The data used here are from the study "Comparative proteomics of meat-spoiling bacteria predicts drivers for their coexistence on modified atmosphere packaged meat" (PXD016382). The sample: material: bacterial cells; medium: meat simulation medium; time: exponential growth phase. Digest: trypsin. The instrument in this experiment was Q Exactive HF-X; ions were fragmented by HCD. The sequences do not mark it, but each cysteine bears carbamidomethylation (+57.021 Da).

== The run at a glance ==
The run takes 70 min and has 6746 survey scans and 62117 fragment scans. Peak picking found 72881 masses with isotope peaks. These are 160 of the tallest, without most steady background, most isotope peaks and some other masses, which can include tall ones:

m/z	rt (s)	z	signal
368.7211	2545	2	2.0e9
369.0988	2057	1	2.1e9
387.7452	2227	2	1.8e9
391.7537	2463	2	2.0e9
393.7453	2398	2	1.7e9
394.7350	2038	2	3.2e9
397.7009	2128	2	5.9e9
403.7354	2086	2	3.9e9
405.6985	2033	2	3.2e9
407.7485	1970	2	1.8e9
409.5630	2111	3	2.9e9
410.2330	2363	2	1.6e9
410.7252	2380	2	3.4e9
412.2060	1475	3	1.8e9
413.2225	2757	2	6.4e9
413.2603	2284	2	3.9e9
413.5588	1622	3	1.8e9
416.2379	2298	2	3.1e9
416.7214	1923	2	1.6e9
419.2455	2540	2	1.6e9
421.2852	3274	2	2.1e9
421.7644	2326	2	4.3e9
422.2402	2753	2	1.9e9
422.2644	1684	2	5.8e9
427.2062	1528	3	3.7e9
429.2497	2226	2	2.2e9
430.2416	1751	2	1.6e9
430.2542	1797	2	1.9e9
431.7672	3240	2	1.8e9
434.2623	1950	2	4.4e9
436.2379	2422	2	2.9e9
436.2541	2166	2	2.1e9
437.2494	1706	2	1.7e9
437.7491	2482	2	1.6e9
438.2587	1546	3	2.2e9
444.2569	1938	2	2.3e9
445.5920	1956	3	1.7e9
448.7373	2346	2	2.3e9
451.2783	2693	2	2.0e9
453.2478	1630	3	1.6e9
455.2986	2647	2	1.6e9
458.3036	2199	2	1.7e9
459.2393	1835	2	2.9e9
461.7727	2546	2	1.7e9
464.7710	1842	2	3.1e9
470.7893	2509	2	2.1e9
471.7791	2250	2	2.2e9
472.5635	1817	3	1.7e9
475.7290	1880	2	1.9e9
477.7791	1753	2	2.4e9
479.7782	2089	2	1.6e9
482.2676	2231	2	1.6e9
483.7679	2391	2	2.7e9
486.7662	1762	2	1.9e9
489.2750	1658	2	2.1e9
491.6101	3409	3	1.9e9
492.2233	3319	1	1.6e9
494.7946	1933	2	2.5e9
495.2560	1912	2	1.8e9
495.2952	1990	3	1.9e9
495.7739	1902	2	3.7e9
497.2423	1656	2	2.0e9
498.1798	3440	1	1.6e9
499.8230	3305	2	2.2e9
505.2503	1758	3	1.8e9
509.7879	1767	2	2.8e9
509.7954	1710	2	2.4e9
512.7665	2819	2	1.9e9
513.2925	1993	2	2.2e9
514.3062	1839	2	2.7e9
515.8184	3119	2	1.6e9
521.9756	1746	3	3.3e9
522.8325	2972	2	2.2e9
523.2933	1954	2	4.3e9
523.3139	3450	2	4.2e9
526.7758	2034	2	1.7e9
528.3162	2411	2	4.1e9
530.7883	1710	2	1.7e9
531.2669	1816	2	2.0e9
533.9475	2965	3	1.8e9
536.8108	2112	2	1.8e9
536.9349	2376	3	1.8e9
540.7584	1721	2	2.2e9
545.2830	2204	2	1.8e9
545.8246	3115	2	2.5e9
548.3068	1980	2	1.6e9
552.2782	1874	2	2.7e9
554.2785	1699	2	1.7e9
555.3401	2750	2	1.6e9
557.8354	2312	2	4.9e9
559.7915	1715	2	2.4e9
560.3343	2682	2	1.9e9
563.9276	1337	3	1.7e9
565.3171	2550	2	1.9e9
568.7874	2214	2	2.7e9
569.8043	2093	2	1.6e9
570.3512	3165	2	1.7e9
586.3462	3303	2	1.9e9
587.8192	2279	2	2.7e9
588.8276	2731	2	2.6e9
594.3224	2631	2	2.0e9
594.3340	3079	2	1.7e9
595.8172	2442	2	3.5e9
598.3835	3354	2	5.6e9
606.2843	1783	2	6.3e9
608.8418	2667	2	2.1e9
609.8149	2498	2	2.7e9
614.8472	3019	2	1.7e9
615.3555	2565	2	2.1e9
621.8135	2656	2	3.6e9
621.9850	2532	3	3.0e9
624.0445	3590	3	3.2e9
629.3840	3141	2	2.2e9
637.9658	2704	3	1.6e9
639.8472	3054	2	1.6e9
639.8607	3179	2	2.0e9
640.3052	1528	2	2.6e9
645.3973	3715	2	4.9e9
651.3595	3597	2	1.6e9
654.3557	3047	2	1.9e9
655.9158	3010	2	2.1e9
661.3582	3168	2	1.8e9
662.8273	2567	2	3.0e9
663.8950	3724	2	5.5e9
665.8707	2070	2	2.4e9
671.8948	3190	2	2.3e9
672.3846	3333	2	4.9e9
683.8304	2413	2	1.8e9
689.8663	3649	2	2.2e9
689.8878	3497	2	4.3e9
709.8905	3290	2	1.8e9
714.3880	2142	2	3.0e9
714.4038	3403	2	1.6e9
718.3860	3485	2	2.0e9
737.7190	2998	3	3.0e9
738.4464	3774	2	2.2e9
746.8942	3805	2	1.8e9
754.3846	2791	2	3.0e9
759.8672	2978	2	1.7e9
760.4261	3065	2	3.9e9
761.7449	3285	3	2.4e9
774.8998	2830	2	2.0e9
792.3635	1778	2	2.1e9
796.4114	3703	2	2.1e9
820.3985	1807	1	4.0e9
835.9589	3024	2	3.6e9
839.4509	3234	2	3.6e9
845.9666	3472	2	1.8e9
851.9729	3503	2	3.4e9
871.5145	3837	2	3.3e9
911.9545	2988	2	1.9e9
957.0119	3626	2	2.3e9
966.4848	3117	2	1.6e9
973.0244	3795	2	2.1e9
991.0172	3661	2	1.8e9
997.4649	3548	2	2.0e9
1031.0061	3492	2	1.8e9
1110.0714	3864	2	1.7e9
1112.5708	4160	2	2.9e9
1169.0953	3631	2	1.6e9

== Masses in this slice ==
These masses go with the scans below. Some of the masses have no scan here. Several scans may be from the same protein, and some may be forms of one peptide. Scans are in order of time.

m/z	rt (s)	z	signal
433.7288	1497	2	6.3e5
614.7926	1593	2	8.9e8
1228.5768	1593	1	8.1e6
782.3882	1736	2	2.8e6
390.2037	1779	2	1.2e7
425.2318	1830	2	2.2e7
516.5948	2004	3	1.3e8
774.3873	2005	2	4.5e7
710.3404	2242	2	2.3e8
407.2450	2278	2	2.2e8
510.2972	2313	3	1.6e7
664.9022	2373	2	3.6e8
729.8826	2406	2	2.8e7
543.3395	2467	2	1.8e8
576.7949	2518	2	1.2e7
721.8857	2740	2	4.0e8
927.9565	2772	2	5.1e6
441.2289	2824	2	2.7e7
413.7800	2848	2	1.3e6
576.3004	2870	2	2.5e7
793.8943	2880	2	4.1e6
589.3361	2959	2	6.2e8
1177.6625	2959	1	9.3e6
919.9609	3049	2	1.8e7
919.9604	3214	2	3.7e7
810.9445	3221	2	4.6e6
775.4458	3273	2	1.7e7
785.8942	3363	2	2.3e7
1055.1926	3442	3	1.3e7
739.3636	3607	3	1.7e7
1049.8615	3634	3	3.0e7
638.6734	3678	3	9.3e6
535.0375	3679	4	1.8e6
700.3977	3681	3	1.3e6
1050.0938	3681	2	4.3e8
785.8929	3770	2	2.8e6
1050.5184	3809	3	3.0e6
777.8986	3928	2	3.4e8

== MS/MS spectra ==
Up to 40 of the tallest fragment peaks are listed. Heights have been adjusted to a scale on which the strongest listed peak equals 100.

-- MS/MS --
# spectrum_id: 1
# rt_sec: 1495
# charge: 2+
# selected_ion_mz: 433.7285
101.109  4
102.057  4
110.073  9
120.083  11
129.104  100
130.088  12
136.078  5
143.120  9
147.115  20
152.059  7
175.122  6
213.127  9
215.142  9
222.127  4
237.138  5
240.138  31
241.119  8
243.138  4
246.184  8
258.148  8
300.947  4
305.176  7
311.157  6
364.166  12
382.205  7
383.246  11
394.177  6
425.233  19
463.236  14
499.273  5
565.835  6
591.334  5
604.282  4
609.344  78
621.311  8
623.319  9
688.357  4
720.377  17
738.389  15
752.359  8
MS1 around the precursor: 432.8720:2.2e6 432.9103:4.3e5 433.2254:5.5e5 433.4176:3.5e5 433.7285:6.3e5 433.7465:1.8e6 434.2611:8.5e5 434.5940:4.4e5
Peptide call: IEEVM(+15.99)TK selected as M+1 0.45
Labelled peaks:
130.09 y_1-NH3
147.12 y_1
215.14 a_2
243.14 b_2
623.32 y_5
752.36 y_6

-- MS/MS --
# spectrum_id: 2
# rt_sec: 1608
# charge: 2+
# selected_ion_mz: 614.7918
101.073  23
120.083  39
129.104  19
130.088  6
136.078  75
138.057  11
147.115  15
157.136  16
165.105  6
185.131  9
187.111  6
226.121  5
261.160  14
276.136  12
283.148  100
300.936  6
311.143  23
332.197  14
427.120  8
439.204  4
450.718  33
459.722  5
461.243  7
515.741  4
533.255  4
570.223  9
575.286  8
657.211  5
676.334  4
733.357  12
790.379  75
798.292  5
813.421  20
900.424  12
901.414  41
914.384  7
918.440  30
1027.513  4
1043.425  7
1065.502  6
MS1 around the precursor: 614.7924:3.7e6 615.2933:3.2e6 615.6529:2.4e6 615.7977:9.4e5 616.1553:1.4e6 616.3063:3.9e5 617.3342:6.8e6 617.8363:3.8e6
Peptide call: YFQGGTNEANK 0.99
Labelled peaks:
101.07 imm. Q
120.08 imm. F
129.10 y_1-H2O
130.09 y_1-NH3
136.08 imm. Y
147.12 y_1
261.16 y_2
276.14 int(FQ)
283.15 a_2
311.14 b_2
332.20 y_3
439.20 b_3
450.72 y_9-H2O(2+)
459.72 y_9(2+)
461.24 y_4
533.26 y_10(2+)
575.29 y_5
676.33 y_6
733.36 y_7
790.38 y_8
900.42 y_9-H2O
901.41 y_9-NH3
918.44 y_9
1065.50 y_10

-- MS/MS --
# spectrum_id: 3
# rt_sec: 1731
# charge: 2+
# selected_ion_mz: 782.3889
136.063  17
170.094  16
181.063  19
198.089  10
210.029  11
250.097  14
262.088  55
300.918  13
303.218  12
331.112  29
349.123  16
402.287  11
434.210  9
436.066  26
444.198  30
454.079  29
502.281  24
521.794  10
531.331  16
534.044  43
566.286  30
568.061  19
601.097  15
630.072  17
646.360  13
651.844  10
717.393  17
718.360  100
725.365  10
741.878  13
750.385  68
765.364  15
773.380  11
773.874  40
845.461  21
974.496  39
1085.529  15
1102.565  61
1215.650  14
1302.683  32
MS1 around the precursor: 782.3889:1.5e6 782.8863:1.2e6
Peptide call: NM(+15.99)SIQEQADEVRK 0.99
Labelled peaks:
198.09 b_2-CH4SO
262.09 b_2
303.22 y_2
331.11 b_3-H2O
349.12 b_3
402.29 y_3
444.20 b_4-H2O
531.33 y_4
646.36 y_5
651.84 y_11(2+)
717.39 y_6
725.37 y_12(2+)
750.39 prec-CH4SO(2+)
773.38 prec-H2O(2+)
773.87 prec-NH3(2+)
845.46 y_7
974.50 y_8
1085.53 y_9-NH3
1102.57 y_9
1215.65 y_10
1302.68 y_11

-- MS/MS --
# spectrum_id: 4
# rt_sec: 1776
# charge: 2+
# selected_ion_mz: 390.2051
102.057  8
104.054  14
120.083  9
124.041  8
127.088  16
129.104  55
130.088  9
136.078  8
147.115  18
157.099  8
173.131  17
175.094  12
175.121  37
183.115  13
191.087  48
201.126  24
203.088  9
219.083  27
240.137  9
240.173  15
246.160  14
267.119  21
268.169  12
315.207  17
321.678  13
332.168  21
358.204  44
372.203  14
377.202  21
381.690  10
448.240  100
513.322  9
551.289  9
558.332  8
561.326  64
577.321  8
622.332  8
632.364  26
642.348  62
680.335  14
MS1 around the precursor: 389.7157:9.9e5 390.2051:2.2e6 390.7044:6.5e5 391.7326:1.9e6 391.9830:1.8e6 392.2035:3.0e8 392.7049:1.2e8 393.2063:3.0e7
Peptide call: M(+15.99)AIAMAR 0.99
Labelled peaks:
104.05 imm. M
175.09 int(AM-CO)
175.12 y_1
191.09 a_2
203.09 int(AM)
219.08 b_2
246.16 y_2
268.17 b_3-CH4SO
332.17 b_3
358.20 prec-CH4SO(2+)
377.20 y_3
381.69 prec-NH3(2+)
448.24 y_4
561.33 y_5
632.36 y_6

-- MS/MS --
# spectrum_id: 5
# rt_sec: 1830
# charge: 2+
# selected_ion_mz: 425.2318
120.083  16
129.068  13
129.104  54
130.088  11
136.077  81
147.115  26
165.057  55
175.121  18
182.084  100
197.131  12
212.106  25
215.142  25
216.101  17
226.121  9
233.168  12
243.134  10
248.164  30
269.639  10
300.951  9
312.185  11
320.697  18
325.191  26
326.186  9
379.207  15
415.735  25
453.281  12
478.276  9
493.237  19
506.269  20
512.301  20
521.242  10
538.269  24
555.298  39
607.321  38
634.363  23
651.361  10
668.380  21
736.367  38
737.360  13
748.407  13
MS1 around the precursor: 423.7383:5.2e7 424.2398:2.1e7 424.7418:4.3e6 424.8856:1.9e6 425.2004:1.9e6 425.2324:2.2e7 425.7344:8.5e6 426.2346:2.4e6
Peptide call: IEEVMTK 0.90
Labelled peaks:
129.10 y_1-H2O
130.09 y_1-NH3
147.12 y_1
215.14 a_2
243.13 b_2
248.16 y_2
379.21 y_3
478.28 y_4
607.32 y_5
736.37 y_6

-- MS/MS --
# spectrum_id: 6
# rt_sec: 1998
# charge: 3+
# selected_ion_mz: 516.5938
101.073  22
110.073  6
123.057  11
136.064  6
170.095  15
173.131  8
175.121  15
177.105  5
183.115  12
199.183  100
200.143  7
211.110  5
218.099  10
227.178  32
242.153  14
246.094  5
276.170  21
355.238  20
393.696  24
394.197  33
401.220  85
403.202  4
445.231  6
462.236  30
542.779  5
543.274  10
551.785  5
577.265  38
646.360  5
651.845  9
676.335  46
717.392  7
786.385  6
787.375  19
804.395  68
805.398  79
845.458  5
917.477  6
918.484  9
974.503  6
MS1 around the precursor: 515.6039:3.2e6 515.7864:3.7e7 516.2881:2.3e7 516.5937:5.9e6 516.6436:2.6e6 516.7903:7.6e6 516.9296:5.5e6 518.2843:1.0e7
Relative to scan 3, this peptide measures about 16.00 Da lighter. Recurring here: scan 3's y_5, y_6, y_7, y_8 and y_11(2+).
Peptide call: NMSIQEQADEVRK 0.90
Labelled peaks:
101.07 imm. Q
218.10 a_2
246.09 b_2
542.78 y_9-H2O(2+)
543.27 y_9-NH3(2+)
551.79 y_9(2+)
646.36 y_5
651.85 y_11(2+)
717.39 y_6
845.46 y_7
974.50 y_8
Further peaks fit a co-eluting peptide: IIQVDGETR/2 at m/z 515.79, with y_1 175.12, b_2 227.18, y_2 276.17, b_3 355.24, y_4 462.24, y_5 577.27, y_6 676.34, y_7 804.40, y_8 917.48

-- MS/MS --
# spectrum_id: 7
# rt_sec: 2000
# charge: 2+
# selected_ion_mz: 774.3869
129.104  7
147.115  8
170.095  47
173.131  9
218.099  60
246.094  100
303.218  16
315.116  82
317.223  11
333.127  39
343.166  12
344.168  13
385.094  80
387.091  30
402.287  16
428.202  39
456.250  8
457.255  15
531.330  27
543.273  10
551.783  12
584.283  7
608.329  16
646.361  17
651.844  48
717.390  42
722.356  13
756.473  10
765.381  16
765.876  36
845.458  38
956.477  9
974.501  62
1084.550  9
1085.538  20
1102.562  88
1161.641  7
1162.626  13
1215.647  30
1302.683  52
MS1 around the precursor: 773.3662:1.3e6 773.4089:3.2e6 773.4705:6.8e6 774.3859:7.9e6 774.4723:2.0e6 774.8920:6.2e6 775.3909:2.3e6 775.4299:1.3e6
Same neutral mass as scan 6, in a different charge state and at about the same time. The peaks in common include that scan's b_2, y_5, y_7, y_8, y_9(2+) and y_11(2+).
Peptide call: NMSIQEQADEVRK 0.99
Labelled peaks:
129.10 y_1-H2O
147.12 y_1
218.10 a_2
246.09 b_2
303.22 y_2
315.12 b_3-H2O
333.13 b_3
402.29 y_3
428.20 b_4-H2O
531.33 y_4
543.27 y_9-NH3(2+)
551.78 y_9(2+)
608.33 y_10(2+)
646.36 y_5
651.84 y_11(2+)
765.38 prec-H2O(2+)
765.88 prec-NH3(2+)
845.46 y_7
974.50 y_8
1084.55 y_9-H2O
1085.54 y_9-NH3
1102.56 y_9
1215.65 y_10
1302.68 y_11

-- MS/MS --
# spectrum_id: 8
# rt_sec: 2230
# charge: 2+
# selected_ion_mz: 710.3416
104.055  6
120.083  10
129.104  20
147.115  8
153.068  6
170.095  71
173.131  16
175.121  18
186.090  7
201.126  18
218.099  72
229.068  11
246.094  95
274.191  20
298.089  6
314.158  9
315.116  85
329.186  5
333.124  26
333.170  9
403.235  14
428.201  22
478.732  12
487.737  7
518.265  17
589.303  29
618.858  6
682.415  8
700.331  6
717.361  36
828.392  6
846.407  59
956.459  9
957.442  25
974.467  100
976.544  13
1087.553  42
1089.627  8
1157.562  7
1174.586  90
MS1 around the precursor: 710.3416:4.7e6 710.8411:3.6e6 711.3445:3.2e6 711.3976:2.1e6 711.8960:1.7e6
Against scan 7, the neutral mass is about 128.09 Da lighter. The peaks in common include that scan's b_2 and b_3. Shifted by that mass: that scan's y_2 to 175.12 (y_1 here), y_3 to 274.19 (y_2 here), y_4 to 403.24 (y_3 here), y_5 to 518.27 (y_4 here), y_7 to 717.36 (y_6 here).
Peptide call: NMSIQEQADEVR 0.99
Labelled peaks:
104.06 imm. M
173.13 int(SI-CO)
175.12 y_1
201.13 int(SI)
218.10 a_2
229.07 b_2-NH3
246.09 b_2
274.19 y_2
315.12 b_3-H2O
329.19 int(SIQ)
333.12 b_3
403.24 y_3
428.20 b_4-H2O
478.73 y_8-H2O(2+)
487.74 y_8(2+)
518.27 y_4
589.30 y_5
700.33 y_6-NH3
717.36 y_6
828.39 y_7-H2O
846.41 y_7
956.46 y_8-H2O
957.44 y_8-NH3
974.47 y_8
1087.55 y_9
1157.56 y_10-NH3
1174.59 y_10

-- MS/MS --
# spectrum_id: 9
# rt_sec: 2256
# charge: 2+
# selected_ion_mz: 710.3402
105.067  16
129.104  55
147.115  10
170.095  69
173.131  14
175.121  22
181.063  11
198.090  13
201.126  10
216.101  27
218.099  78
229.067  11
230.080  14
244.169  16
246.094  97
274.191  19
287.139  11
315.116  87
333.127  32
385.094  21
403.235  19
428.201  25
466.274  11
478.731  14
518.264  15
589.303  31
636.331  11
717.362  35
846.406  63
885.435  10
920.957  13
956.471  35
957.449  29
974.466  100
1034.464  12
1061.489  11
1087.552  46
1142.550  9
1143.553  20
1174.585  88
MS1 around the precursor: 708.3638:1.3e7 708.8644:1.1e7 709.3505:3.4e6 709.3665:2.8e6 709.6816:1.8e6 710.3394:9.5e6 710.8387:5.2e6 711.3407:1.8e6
The same precursor as scan 8 and at about the same time. The peaks in common include scan 8's y_3, y_4, y_5, y_6, y_7, y_8, y_9 and y_10.
Peptide call: NMSIQEQADEVR 0.99
Labelled peaks:
173.13 int(SI-CO)
175.12 y_1
201.13 int(SI)
218.10 a_2
229.07 b_2-NH3
246.09 b_2
274.19 y_2
315.12 b_3-H2O
333.13 b_3
403.24 y_3
428.20 b_4-H2O
478.73 y_8-H2O(2+)
518.26 y_4
589.30 y_5
717.36 y_6
846.41 y_7
957.45 y_8-NH3
974.47 y_8
1087.55 y_9
1174.59 y_10

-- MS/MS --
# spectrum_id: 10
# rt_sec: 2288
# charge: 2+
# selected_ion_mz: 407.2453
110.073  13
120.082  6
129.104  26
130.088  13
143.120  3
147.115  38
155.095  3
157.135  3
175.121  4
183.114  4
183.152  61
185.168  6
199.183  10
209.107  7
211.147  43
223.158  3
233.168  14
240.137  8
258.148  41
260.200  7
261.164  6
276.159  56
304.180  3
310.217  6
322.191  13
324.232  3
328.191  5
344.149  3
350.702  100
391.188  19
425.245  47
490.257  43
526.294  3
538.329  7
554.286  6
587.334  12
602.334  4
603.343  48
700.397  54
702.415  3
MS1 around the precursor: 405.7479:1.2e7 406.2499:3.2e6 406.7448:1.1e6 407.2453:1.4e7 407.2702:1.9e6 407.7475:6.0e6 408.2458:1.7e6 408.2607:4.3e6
Peptide call: LPIVDEK 0.99
Labelled peaks:
129.10 y_1-H2O
130.09 y_1-NH3
147.12 y_1
183.15 a_2
211.15 b_2
258.15 y_2-H2O
276.16 y_2
310.22 int(PIV)
324.23 b_3
328.19 int(IVD)
344.15 int(VDE)
350.70 y_6(2+)
391.19 y_3
425.25 int(PIVD)
490.26 y_4
538.33 b_5
554.29 int(PIVDE)
603.34 y_5
700.40 y_6

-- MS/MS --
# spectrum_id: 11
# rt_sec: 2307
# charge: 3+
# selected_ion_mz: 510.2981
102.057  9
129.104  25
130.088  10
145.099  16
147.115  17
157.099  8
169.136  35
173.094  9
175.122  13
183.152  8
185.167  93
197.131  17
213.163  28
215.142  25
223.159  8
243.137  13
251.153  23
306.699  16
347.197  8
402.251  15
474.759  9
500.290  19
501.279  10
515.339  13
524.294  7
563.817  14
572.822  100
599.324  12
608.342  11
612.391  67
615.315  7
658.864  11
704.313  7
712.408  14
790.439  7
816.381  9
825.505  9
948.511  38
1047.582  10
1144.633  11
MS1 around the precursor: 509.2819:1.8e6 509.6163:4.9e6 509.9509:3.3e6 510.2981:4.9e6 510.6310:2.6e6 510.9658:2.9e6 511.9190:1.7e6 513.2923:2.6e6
Peptide call: LVTAPVGTSLKDAEK 0.99
Labelled peaks:
102.06 imm. E
129.10 y_1-H2O
130.09 y_1-NH3
145.10 int(TA-CO)
147.12 y_1
157.10 int(VG)
169.14 int(PV-CO)
173.09 int(TA)
185.17 a_2
197.13 int(PV)
213.16 b_2
347.20 y_3
474.76 y_9(2+)
524.29 y_10(2+)
563.82 y_11-H2O(2+)
572.82 y_11(2+)
608.34 y_12(2+)
658.86 y_13(2+)
790.44 y_7
948.51 y_9
1047.58 y_10
1144.63 y_11
Further peaks fit a co-eluting peptide: LEDSKENVPLINR/3 at m/z 509.62, with y_1 175.12, b_2 243.14, y_3 402.25, y_4 515.34, y_5 612.39, b_7 816.38, y_7 825.51

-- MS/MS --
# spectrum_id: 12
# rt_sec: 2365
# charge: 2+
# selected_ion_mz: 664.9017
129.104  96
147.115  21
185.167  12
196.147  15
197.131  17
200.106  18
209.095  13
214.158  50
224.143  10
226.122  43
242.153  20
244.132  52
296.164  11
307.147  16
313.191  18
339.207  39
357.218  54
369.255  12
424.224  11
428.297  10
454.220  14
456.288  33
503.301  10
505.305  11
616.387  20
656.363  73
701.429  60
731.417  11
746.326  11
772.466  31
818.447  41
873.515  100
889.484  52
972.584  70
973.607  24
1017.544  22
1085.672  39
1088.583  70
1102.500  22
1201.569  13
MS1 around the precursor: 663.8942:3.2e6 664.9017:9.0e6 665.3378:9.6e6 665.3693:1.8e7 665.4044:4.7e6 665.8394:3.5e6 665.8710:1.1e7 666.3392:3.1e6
Peptide call: DKLVTAPVGTSLK 0.99
Labelled peaks:
129.10 y_1-H2O
147.12 y_1
197.13 int(PV)
226.12 b_2-H2O
244.13 b_2
339.21 b_3-H2O
357.22 b_3
456.29 b_4
505.31 y_5
701.43 y_7
772.47 y_8
873.52 y_9
972.58 y_10
1085.67 y_11
Further peaks fit a co-eluting peptide: QIAQASDIQLSR/2 at m/z 665.37, with b_2 242.15, b_3 313.19, y_4 503.30, y_5 616.39, y_6 731.42, y_7 818.45, y_8 889.48, y_9 1017.54, y_10 1088.58

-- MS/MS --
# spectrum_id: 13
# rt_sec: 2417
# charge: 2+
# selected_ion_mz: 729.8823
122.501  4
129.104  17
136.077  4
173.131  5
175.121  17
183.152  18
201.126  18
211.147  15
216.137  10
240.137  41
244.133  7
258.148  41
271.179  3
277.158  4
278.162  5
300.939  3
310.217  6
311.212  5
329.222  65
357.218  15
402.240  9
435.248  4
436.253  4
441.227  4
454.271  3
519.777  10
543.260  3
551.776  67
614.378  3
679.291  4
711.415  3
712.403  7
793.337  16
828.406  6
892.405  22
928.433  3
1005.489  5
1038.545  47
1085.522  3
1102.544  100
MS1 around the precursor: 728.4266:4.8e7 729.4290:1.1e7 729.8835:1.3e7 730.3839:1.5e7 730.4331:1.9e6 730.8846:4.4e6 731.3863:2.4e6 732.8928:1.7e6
Peptide call: ISGVPIVNNM(+15.99)QDR 0.99
Labelled peaks:
173.13 a_2
175.12 y_1
183.15 int(PI-CO)
201.13 b_2
211.15 int(PI)
240.14 b_3-H2O
244.13 int(SGV)
258.15 b_3
310.22 int(VPI)
329.22 a_4
357.22 b_4
454.27 b_5
519.78 y_9-CH4SO(2+)
543.26 y_9-NH3(2+)
551.78 y_9(2+)
679.29 y_5
793.34 y_6
828.41 y_7-CH4SO
892.41 y_7
1005.49 y_8
1038.55 y_9-CH4SO
1085.52 y_9-NH3
1102.54 y_9

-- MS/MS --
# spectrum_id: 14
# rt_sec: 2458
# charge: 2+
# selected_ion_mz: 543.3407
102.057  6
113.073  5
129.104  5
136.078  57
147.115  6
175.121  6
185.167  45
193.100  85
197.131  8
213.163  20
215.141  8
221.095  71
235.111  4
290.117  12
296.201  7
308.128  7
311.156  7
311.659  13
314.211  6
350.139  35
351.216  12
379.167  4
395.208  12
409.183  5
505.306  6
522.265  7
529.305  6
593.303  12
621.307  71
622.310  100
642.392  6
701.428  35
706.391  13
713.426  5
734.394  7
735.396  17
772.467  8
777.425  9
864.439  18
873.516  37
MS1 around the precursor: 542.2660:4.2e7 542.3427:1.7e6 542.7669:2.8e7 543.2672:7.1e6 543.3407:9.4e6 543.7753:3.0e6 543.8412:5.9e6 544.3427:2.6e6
Against scan 12, this peptide measures about 243.12 Da lighter. The peaks in common include scan 12's y_1, y_5, y_7, y_8 and y_9. Moved by the same mass: scan 12's b_4 to 213.16 (b_2 here).
Peptide call: LVTAPVGTSLK 0.99
Labelled peaks:
129.10 y_1-H2O
147.12 y_1
185.17 a_2
213.16 b_2
296.20 b_3-H2O
314.21 b_3
351.22 y_7(2+)
505.31 y_5
701.43 y_7
772.47 y_8
873.52 y_9
Further peaks fit a co-eluting peptide: GSYALALM(+15.99)DK/2 at m/z 542.78, with b_3 308.13, b_4 379.17, y_3 409.18, y_4 522.27, y_5 593.30, y_6 706.39, y_7 777.43

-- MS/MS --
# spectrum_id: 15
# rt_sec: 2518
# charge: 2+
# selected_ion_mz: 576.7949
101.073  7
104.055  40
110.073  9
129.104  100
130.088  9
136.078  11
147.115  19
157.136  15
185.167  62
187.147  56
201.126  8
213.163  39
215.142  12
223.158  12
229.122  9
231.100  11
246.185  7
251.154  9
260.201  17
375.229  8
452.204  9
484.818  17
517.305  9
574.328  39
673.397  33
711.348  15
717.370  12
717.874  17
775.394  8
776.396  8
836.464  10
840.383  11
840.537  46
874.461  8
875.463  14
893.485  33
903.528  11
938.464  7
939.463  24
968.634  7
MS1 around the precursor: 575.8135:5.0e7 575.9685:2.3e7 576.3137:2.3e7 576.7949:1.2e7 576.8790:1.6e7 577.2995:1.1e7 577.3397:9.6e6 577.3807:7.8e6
Peptide call: AGMGYVGAADLK 0.90
Labelled peaks:
101.07 a_2
104.06 imm. M
129.10 y_1-H2O
130.09 y_1-NH3
136.08 imm. Y
147.12 y_1
260.20 y_2
375.23 y_3
517.31 y_5
574.33 y_6
673.40 y_7
836.46 y_8
893.49 y_9

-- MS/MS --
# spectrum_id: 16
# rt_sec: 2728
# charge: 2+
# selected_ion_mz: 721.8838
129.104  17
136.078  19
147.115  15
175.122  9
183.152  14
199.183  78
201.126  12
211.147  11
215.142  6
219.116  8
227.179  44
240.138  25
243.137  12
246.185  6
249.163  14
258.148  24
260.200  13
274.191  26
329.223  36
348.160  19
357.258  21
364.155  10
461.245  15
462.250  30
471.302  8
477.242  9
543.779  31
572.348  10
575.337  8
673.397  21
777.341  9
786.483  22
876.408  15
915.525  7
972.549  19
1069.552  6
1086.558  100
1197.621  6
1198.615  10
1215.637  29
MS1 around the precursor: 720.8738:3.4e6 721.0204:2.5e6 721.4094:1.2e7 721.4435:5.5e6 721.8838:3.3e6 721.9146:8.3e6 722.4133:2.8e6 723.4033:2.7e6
Against scan 13, this peptide measures about 16.00 Da lighter. The peaks in common include that scan's b_2, b_3 and y_1. Shifted by that mass, divided by the ion's charge: scan 13's y_6 to 777.34, y_7 to 876.41, y_9 to 1086.56, y_9(2+) to 543.78.
Peptide call: ISGVPIVNNMQDR 0.99
Labelled peaks:
175.12 y_1
201.13 b_2
240.14 b_3-H2O
258.15 b_3
543.78 y_9(2+)
777.34 y_6
876.41 y_7
1086.56 y_9

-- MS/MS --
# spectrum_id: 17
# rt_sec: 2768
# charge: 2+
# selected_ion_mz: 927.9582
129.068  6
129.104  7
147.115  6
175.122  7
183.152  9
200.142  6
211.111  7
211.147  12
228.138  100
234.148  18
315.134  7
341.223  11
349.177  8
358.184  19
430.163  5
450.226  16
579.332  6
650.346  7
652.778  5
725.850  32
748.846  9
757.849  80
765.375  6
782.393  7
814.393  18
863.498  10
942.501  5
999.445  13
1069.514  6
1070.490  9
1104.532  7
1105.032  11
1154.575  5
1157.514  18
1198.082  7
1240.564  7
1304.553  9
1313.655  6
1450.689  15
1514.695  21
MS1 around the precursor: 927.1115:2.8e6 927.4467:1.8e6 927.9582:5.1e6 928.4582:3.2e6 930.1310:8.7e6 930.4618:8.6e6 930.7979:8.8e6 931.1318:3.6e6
Peptide call: LNIPLM(+15.99)SASM(+15.99)DTVTDSK 0.99
Labelled peaks:
129.10 y_1-H2O
147.12 y_1
183.15 int(IP-CO)
200.14 a_2
211.11 b_2-NH3
211.15 int(IP)
228.14 b_2
234.15 y_2
341.22 b_3
349.18 y_3
358.18 int(PLM(+15.99))
450.23 y_4
650.35 y_6
652.78 y_12(2+)
725.85 y_14-CH4SO(2+)
748.85 y_14-H2O(2+)
757.85 y_14(2+)
765.38 y_7
782.39 y_15-CH4SO(2+)
814.39 y_15(2+)
999.45 y_9
1070.49 y_10
1157.51 y_11
1304.55 y_12
1450.69 y_14-CH4SO
1514.70 y_14

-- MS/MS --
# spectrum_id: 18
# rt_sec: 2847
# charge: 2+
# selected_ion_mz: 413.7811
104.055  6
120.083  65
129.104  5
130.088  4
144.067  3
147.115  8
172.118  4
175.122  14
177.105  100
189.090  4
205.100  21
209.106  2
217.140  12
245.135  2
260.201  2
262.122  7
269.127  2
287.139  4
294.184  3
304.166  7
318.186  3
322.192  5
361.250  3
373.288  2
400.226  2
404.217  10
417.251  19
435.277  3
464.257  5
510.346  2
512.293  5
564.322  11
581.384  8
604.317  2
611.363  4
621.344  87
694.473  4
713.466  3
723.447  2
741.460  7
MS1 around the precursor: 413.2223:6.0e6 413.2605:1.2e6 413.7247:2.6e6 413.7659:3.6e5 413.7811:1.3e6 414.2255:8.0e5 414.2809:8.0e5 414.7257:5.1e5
Peptide call: LS(-18.01)GLITIK 0.30; else LSGLIT(-18.01)IK 0.10
Labelled peaks (top candidate):
130.09 y_1-NH3
147.12 y_1
260.20 y_2
361.25 y_3
713.47 y_7

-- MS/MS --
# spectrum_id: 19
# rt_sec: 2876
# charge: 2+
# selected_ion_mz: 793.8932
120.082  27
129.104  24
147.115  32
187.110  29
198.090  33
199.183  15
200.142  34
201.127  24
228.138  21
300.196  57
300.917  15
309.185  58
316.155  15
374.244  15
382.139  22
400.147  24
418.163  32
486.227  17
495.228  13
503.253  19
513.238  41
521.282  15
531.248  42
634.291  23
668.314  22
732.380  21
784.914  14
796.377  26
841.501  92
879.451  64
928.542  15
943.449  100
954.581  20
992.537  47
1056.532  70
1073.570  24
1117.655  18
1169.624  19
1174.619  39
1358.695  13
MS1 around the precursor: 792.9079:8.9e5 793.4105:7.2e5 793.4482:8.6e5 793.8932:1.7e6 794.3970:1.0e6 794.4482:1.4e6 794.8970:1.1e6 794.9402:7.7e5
Peptide call: GSASDIIFQM(+15.99)M(+15.99)GGLK 0.99
Labelled peaks:
120.08 imm. F
129.10 y_1-H2O
147.12 y_1
198.09 b_3-H2O
228.14 int(GGL)
300.20 y_3-NH3
316.16 int(SDI)
374.24 y_4
400.15 b_5-H2O
418.16 b_5
503.25 a_6
513.24 b_6-H2O
521.28 y_5
531.25 b_6
668.31 y_6
732.38 y_7-CH4SO
796.38 y_7
879.45 y_8-CH4SO
943.45 y_8
992.54 y_9-CH4SO
1056.53 y_9
1169.62 y_10

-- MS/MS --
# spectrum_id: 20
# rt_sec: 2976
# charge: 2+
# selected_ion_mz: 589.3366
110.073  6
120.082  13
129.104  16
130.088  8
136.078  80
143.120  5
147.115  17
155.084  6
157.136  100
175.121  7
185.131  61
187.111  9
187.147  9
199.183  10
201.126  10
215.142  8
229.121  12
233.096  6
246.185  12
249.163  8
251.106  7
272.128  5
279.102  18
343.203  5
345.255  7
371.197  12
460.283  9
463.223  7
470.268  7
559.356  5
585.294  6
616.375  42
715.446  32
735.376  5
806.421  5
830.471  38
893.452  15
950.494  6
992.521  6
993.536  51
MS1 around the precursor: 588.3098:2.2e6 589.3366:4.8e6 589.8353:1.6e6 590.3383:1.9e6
Peptide call: ALYDVGVDVVK 0.99
Labelled peaks:
129.10 y_1-H2O
130.09 y_1-NH3
136.08 imm. Y
147.12 y_1
157.14 a_2
185.13 b_2
246.19 y_2
251.11 int(YD-CO)
272.13 int(DVG)
279.10 int(YD)
345.26 y_3
371.20 int(DVGV)
460.28 y_4
463.22 b_4
559.36 y_5
616.38 y_6
715.45 y_7
830.47 y_8
993.54 y_9

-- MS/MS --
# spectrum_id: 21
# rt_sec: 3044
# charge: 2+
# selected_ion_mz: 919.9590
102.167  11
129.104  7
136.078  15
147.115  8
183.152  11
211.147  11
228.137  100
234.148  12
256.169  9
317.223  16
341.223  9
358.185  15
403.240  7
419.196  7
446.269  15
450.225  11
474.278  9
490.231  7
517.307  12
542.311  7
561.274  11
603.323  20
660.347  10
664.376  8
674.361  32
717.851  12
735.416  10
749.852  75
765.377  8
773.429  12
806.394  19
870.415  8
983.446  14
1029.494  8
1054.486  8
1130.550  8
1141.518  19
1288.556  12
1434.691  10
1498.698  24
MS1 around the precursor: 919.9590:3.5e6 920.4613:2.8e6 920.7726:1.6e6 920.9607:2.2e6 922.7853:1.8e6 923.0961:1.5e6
Compared with scan 17, the neutral mass is about 16.00 Da lighter. Shared peaks include scan 17's b_2, b_3, y_1, y_2, y_4 and y_7. Moved by the same mass: scan 17's y_9 to 983.45, y_10 to 1054.49, y_11 to 1141.52, y_12 to 1288.56, y_14 to 1498.70.
Peptide call: LNIPLM(+15.99)SASMDTVTDSK 0.99
Labelled peaks:
129.10 y_1-H2O
147.12 y_1
183.15 int(IP-CO)
211.15 int(IP)
228.14 b_2
234.15 y_2
341.22 b_3
358.19 int(PLM(+15.99))
450.23 y_4
717.85 y_14-CH4SO(2+)
749.85 y_14(2+)
765.38 y_7
806.39 y_15(2+)
983.45 y_9
1054.49 y_10
1141.52 y_11
1288.56 y_12
1434.69 y_14-CH4SO
1498.70 y_14

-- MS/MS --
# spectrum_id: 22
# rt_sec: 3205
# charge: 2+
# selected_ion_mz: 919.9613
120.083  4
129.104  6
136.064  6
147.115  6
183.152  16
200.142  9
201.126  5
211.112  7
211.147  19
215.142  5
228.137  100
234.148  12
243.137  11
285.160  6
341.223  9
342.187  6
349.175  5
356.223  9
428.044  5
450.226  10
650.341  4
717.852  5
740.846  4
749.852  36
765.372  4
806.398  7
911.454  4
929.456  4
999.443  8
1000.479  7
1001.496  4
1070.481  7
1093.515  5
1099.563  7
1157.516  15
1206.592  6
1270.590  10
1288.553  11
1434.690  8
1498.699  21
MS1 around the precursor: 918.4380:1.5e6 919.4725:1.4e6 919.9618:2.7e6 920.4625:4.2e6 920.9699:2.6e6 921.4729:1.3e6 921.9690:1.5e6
Same precursor as scan 21, but 3 min later. A modification may sit on another residue here, which would move the fragments between the two sites. Recurring here: that scan's y_1, y_2, y_4, y_7, y_12, y_14, y_14(2+) and y_15(2+).
Peptide call: LNIPLMSASM(+15.99)DTVTDSK 0.99
Labelled peaks:
129.10 y_1-H2O
147.12 y_1
183.15 int(IP-CO)
200.14 a_2
201.13 int(TV)
211.11 b_2-NH3
211.15 int(IP)
228.14 b_2
234.15 y_2
341.22 b_3
342.19 int(PLM)
349.18 y_3
450.23 y_4
650.34 y_6
717.85 y_14-CH4SO(2+)
740.85 y_14-H2O(2+)
749.85 y_14(2+)
765.37 y_7
806.40 y_15(2+)
911.45 prec-NH3(2+)
999.44 y_9
1070.48 y_10
1093.52 y_11-CH4SO
1157.52 y_11
1288.55 y_12
1434.69 y_14-CH4SO
1498.70 y_14

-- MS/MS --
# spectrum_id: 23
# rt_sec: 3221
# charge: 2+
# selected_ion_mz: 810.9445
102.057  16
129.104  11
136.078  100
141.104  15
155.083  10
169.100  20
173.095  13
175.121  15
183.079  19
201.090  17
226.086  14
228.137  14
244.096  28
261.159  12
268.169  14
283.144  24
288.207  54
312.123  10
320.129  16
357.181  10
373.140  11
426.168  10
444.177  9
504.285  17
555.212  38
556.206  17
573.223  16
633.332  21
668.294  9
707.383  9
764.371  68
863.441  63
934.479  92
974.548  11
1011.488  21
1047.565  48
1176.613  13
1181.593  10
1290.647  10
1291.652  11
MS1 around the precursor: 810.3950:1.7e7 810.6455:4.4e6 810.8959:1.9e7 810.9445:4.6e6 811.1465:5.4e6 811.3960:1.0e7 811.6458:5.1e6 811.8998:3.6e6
Peptide call: LLAAAAVGVTSDTFER 0.60
Labelled peaks:
175.12 y_1
1011.49 y_9
1181.59 y_11

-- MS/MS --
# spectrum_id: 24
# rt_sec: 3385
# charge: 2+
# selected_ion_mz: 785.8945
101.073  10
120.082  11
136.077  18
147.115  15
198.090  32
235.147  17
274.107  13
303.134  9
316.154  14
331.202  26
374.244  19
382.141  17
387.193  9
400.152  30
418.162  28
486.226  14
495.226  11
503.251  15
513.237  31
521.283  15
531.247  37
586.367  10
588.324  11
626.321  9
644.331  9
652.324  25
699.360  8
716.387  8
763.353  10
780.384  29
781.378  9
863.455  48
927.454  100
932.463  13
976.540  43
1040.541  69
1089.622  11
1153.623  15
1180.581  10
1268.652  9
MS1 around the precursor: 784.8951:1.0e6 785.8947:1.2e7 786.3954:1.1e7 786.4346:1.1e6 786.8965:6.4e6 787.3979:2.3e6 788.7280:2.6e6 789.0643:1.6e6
Against scan 19, the neutral mass is about 16.00 Da lighter. Recurring here: that scan's b_5, b_6, y_1, y_4 and y_5. Moved by the same mass: scan 19's y_6 to 652.32, y_7 to 780.38, y_8 to 927.45, y_9 to 1040.54, y_10 to 1153.62.
Peptide call: GSASDIIFQMM(+15.99)GGLK 0.98
Labelled peaks:
101.07 imm. Q
120.08 imm. F
147.12 y_1
198.09 b_3-H2O
274.11 int(ASD)
303.13 b_4
316.15 int(SDI)
374.24 y_4
387.19 int(ASDI)
400.15 b_5-H2O
418.16 b_5
503.25 a_6
513.24 b_6-H2O
521.28 y_5
531.25 b_6
588.32 y_6-CH4SO
626.32 b_7-H2O
644.33 b_7
652.32 y_6
716.39 y_7-CH4SO
763.35 y_7-NH3
780.38 y_7
863.46 y_8-CH4SO
927.45 y_8
976.54 y_9-CH4SO
1040.54 y_9
1089.62 y_10-CH4SO
1153.62 y_10
1268.65 y_11

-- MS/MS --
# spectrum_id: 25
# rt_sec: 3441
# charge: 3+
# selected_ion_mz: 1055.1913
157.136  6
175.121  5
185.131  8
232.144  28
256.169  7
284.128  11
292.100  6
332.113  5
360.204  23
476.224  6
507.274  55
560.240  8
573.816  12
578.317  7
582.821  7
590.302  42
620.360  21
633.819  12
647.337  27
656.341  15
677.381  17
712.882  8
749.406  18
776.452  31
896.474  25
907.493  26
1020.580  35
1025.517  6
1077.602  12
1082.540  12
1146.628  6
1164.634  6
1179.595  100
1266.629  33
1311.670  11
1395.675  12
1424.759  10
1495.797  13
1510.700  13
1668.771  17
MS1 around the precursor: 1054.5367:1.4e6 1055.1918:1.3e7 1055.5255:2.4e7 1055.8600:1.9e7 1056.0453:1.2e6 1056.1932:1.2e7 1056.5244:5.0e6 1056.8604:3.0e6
Peptide call: ALAAGGHVVMLGSM(+15.99)LAGTDESPGEFEIFQGR 0.99
Labelled peaks:
157.14 a_2
175.12 y_1
185.13 b_2
232.14 y_2
256.17 b_3
284.13 int(PGE)
292.10 int(GSM(+15.99))
332.11 int(DES)
360.20 y_3
507.27 y_4
560.24 int(PGEFE)
573.82 b_13-H2O(2+)
578.32 b_7
582.82 b_13(2+)
590.30 y_10(2+)
620.36 y_5
633.82 y_11(2+)
647.34 b_14-H2O(2+)
656.34 b_14(2+)
677.38 b_8
712.88 b_15(2+)
749.41 y_6
776.45 b_9
896.47 y_7
907.49 b_10
1020.58 b_11
1025.52 y_8
1077.60 b_12
1082.54 y_9
1146.63 b_13-H2O
1164.63 b_13
1179.60 y_10
1266.63 y_11
1311.67 b_14
1395.68 y_12
1424.76 b_15
1495.80 b_16
1510.70 y_13
1668.77 y_15

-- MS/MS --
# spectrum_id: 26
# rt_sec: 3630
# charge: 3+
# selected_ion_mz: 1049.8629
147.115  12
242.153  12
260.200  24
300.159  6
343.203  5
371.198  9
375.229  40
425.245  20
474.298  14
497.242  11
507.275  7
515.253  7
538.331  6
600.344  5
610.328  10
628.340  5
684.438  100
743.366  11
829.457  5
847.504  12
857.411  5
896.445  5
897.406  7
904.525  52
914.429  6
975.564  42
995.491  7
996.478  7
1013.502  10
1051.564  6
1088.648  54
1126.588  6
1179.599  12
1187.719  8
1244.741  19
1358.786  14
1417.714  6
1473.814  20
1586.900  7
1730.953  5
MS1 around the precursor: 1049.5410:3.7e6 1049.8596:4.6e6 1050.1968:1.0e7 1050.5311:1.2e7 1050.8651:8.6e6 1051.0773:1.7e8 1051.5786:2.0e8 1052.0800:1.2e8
Peptide call: ALAAGGHVVMLGSMLAGTDESPGEFEIFQGR 0.60
Labelled peaks:
507.28 y_4
896.45 y_7
1179.60 y_10

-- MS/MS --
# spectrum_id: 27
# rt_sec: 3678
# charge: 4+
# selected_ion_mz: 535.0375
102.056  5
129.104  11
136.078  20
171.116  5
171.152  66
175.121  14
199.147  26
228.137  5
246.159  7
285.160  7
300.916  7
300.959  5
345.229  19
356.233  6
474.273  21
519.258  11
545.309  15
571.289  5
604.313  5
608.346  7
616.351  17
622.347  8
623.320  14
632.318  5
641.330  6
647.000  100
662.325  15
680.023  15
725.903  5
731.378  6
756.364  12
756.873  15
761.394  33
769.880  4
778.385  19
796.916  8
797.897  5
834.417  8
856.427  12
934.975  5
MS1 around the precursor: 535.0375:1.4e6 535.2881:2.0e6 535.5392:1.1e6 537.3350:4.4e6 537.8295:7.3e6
Peptide call: VVAGVGVPQLTAIYDAAEVAR and a calcium ion in place of two protons (+37.947 Da), position not fixed by the fragments 0.40
Labelled peaks:
102.06 imm. E
136.08 imm. Y
171.12 int(VA)
171.15 a_2
175.12 y_1
199.15 b_2
228.14 int(VAG)
246.16 y_2
285.16 int(AGVG)
345.23 y_3
474.27 y_4
545.31 y_5
616.35 y_6
778.39 y_14(2+)
856.43 y_16(2+)

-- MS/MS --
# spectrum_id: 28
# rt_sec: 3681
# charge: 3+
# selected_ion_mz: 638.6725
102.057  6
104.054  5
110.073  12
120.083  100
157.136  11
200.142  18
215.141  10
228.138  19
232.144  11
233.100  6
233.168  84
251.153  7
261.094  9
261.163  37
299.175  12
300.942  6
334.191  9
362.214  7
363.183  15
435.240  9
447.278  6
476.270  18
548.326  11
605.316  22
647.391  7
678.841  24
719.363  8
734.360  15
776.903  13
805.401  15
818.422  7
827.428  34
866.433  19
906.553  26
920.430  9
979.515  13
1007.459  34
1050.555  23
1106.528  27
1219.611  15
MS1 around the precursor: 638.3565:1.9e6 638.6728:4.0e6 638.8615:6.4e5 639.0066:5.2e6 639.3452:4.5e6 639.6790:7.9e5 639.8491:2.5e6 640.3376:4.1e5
Peptide call: FLTPVHLVSDAEELMGR 0.99
Labelled peaks:
102.06 imm. E
104.05 imm. M
110.07 imm. H
120.08 imm. F
215.14 int(LT)
232.14 y_2
233.17 a_2
251.15 int(HL)
261.16 b_2
334.19 int(PVH)
362.21 b_3
363.18 y_3
435.24 int(TPVH)
447.28 int(PVHL)
476.27 y_4
605.32 y_5
678.84 y_12(2+)
734.36 y_6
776.90 y_14(2+)
805.40 y_7
818.42 y_15-H2O(2+)
827.43 y_15(2+)
920.43 y_8
1007.46 y_9
1106.53 y_10
1219.61 y_11

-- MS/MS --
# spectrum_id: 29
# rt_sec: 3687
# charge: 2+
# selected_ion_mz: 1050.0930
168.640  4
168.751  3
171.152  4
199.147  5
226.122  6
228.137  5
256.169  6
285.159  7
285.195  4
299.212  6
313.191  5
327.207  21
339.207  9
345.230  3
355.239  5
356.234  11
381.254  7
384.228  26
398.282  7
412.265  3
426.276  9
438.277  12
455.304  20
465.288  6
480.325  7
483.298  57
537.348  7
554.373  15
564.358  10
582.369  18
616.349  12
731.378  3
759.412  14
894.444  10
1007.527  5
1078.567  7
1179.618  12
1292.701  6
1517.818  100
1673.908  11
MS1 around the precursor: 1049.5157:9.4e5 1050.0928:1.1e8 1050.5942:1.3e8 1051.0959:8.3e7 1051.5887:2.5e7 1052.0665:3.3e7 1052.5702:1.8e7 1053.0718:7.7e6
Peptide call: VVAGVGVPQLTAIYDAAEVAR 0.99
Labelled peaks:
171.15 a_2
199.15 b_2
226.12 int(PQ)
228.14 int(VAG)
256.17 int(VGV)
285.16 int(AGVG)
299.21 a_4
313.19 int(GVGV)
327.21 b_4
339.21 int(PQL)
345.23 y_3
398.28 a_5
426.28 b_5
438.28 int(VPQL)
455.30 a_6
465.29 b_6-H2O
483.30 b_6
554.37 a_7
564.36 b_7-H2O
582.37 b_7
616.35 y_6
731.38 y_7
759.41 y_14(2+)
894.44 y_8
1007.53 y_9
1078.57 y_10
1179.62 y_11
1292.70 y_12
1517.82 y_14
1673.91 y_16

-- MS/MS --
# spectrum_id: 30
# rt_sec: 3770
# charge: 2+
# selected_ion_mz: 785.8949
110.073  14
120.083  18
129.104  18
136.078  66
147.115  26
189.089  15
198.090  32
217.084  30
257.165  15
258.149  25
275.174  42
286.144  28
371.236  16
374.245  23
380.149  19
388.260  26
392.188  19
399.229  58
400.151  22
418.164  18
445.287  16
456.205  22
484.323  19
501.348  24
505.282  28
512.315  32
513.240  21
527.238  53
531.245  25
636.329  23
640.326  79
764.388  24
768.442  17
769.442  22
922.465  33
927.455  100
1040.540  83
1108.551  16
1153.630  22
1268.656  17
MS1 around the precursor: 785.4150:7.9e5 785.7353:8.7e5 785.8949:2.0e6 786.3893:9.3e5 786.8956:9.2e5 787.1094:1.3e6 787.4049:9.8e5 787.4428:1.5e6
The same precursor as scan 24, but 6 min later. A modification may sit on another residue here, which would move the fragments between the two sites. Shared peaks include that scan's b_5, b_6, y_1, y_4, y_8, y_9, y_10 and y_11.
Peptide call: GSASDIIFQM(+15.99)MGGLK 0.90; else GSASDIIFQMM(+15.99)GGLK 0.05
Labelled peaks (top candidate):
120.08 imm. F
129.10 y_1-H2O
147.12 y_1
198.09 b_3-H2O
374.25 y_4
400.15 b_5-H2O
418.16 b_5
513.24 b_6-H2O
531.25 b_6
927.46 y_8
1040.54 y_9
1153.63 y_10
1268.66 y_11

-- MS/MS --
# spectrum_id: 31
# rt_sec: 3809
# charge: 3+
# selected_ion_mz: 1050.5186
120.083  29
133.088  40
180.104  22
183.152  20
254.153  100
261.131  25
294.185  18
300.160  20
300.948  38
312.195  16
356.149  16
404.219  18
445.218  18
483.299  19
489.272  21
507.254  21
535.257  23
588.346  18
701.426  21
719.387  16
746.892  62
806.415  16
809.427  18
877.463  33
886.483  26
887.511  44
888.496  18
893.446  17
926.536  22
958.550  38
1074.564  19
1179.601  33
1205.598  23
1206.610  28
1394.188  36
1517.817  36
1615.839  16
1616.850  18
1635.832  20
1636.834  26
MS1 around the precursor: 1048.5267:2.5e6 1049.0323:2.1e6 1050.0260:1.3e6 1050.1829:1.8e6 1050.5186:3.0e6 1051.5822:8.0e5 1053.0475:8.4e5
Peptide call: ALAAGGHVVMLGSMLAGTDESPGEFEIFQ(+0.98)GR selected as M+1 0.25; else ALAAGGHVVMLGSMLAGTDESPGEFEIFQGR selected as M+2 0.15
Labelled peaks (top candidate):
120.08 imm. F

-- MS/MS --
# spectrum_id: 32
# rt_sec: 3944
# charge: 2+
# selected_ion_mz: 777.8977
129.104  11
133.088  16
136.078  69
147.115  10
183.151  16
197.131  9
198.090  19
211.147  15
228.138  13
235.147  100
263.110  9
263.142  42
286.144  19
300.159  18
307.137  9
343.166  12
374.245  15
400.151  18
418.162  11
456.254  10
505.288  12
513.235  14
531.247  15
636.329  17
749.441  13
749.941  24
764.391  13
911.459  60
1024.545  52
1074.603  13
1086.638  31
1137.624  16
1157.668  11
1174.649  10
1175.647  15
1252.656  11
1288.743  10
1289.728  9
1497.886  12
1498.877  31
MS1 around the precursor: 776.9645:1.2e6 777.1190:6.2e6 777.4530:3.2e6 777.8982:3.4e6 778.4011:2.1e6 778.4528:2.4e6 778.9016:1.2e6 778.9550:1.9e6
Against scan 24, this peptide measures about 15.99 Da lighter. The peaks in common include that scan's b_5, b_6, y_1 and y_4. Moved by the same mass: that scan's y_5 to 505.29, y_6 to 636.33, y_7 to 764.39, y_8 to 911.46, y_9 to 1024.55.
Peptide call: GSASDIIFQMMGGLK 0.99
Labelled peaks:
129.10 y_1-H2O
147.12 y_1
198.09 b_3-H2O
228.14 int(GGL)
374.25 y_4
400.15 b_5-H2O
418.16 b_5
505.29 y_5
513.24 b_6-H2O
531.25 b_6
636.33 y_6
764.39 y_7
911.46 y_8
1024.55 y_9
1137.62 y_10
1252.66 y_11

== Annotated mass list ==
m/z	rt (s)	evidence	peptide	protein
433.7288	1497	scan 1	IEEVM(+15.99)TK selected as M+1 (only a guess)	guaB, if the peptide is right
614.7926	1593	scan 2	YFQGGTNEANK	guaB
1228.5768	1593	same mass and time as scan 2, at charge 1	YFQGGTNEANK	guaB
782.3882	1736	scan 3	NM(+15.99)SIQEQADEVRK	guaB
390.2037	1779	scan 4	M(+15.99)AIAMAR	guaB
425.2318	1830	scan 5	IEEVMTK	guaB
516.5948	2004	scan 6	NMSIQEQADEVRK	guaB
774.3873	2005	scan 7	NMSIQEQADEVRK	guaB
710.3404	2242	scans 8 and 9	NMSIQEQADEVR	guaB
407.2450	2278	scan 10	LPIVDEK	guaB
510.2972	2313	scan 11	LVTAPVGTSLKDAEK	guaB
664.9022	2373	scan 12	DKLVTAPVGTSLK	guaB
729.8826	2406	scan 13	ISGVPIVNNM(+15.99)QDR	guaB
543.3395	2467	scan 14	LVTAPVGTSLK	guaB
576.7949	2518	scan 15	AGMGYVGAADLK	guaB
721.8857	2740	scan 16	ISGVPIVNNMQDR	guaB
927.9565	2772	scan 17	LNIPLM(+15.99)SASM(+15.99)DTVTDSK	guaB
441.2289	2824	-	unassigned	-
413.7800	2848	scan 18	LS(-18.01)GLITIK (only a guess)	guaB, if the peptide is right
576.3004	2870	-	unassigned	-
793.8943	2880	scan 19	GSASDIIFQM(+15.99)M(+15.99)GGLK	guaB
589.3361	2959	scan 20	ALYDVGVDVVK	guaB
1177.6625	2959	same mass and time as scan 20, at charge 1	ALYDVGVDVVK	guaB
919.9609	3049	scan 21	LNIPLM(+15.99)SASMDTVTDSK	guaB
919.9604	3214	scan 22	LNIPLMSASM(+15.99)DTVTDSK	guaB
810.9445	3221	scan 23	LLAAAAVGVTSDTFER (uncertain)	guaB, if the peptide is right
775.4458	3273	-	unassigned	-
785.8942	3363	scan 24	GSASDIIFQMM(+15.99)GGLK	guaB
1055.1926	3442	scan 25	ALAAGGHVVMLGSM(+15.99)LAGTDESPGEFEIFQGR	guaB
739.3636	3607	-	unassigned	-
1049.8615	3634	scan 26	ALAAGGHVVMLGSMLAGTDESPGEFEIFQGR (uncertain)	guaB, if the peptide is right
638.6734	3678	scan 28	FLTPVHLVSDAEELMGR	guaB
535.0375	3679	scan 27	VVAGVGVPQLTAIYDAAEVAR and a calcium ion in place of two protons (+37.947 Da), position not fixed by the fragments (only a guess)	guaB, if the peptide is right
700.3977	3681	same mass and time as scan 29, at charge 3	VVAGVGVPQLTAIYDAAEVAR	guaB
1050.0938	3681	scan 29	VVAGVGVPQLTAIYDAAEVAR	guaB
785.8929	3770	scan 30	GSASDIIFQM(+15.99)MGGLK (site uncertain)	guaB
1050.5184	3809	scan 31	ALAAGGHVVMLGSMLAGTDESPGEFEIFQ(+0.98)GR selected as M+1 (only a guess)	guaB, if the peptide is right
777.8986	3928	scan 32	GSASDIIFQMMGGLK	guaB

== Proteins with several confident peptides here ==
- Scans 2, 3, 4, 5, 6, 7, 8, 9, 10, 11, 12, 13, 14, 15, 16, 17, 19, 20, 21, 22, 24, 25, 28, 29, 30 and 32: 17 peptides of Inosine-5'-monophosphate dehydrogenase (guaB, A0A2R8A4L3). These scans cover residues 44-67, 77-89, 103-119, 122-134, 155-178, 188-194, 291-301, 314-334, 355-385, 407-417 and 431-457 of its 493 residues. Scans 1, 18, 23, 26, 27 and 31 may belong here too.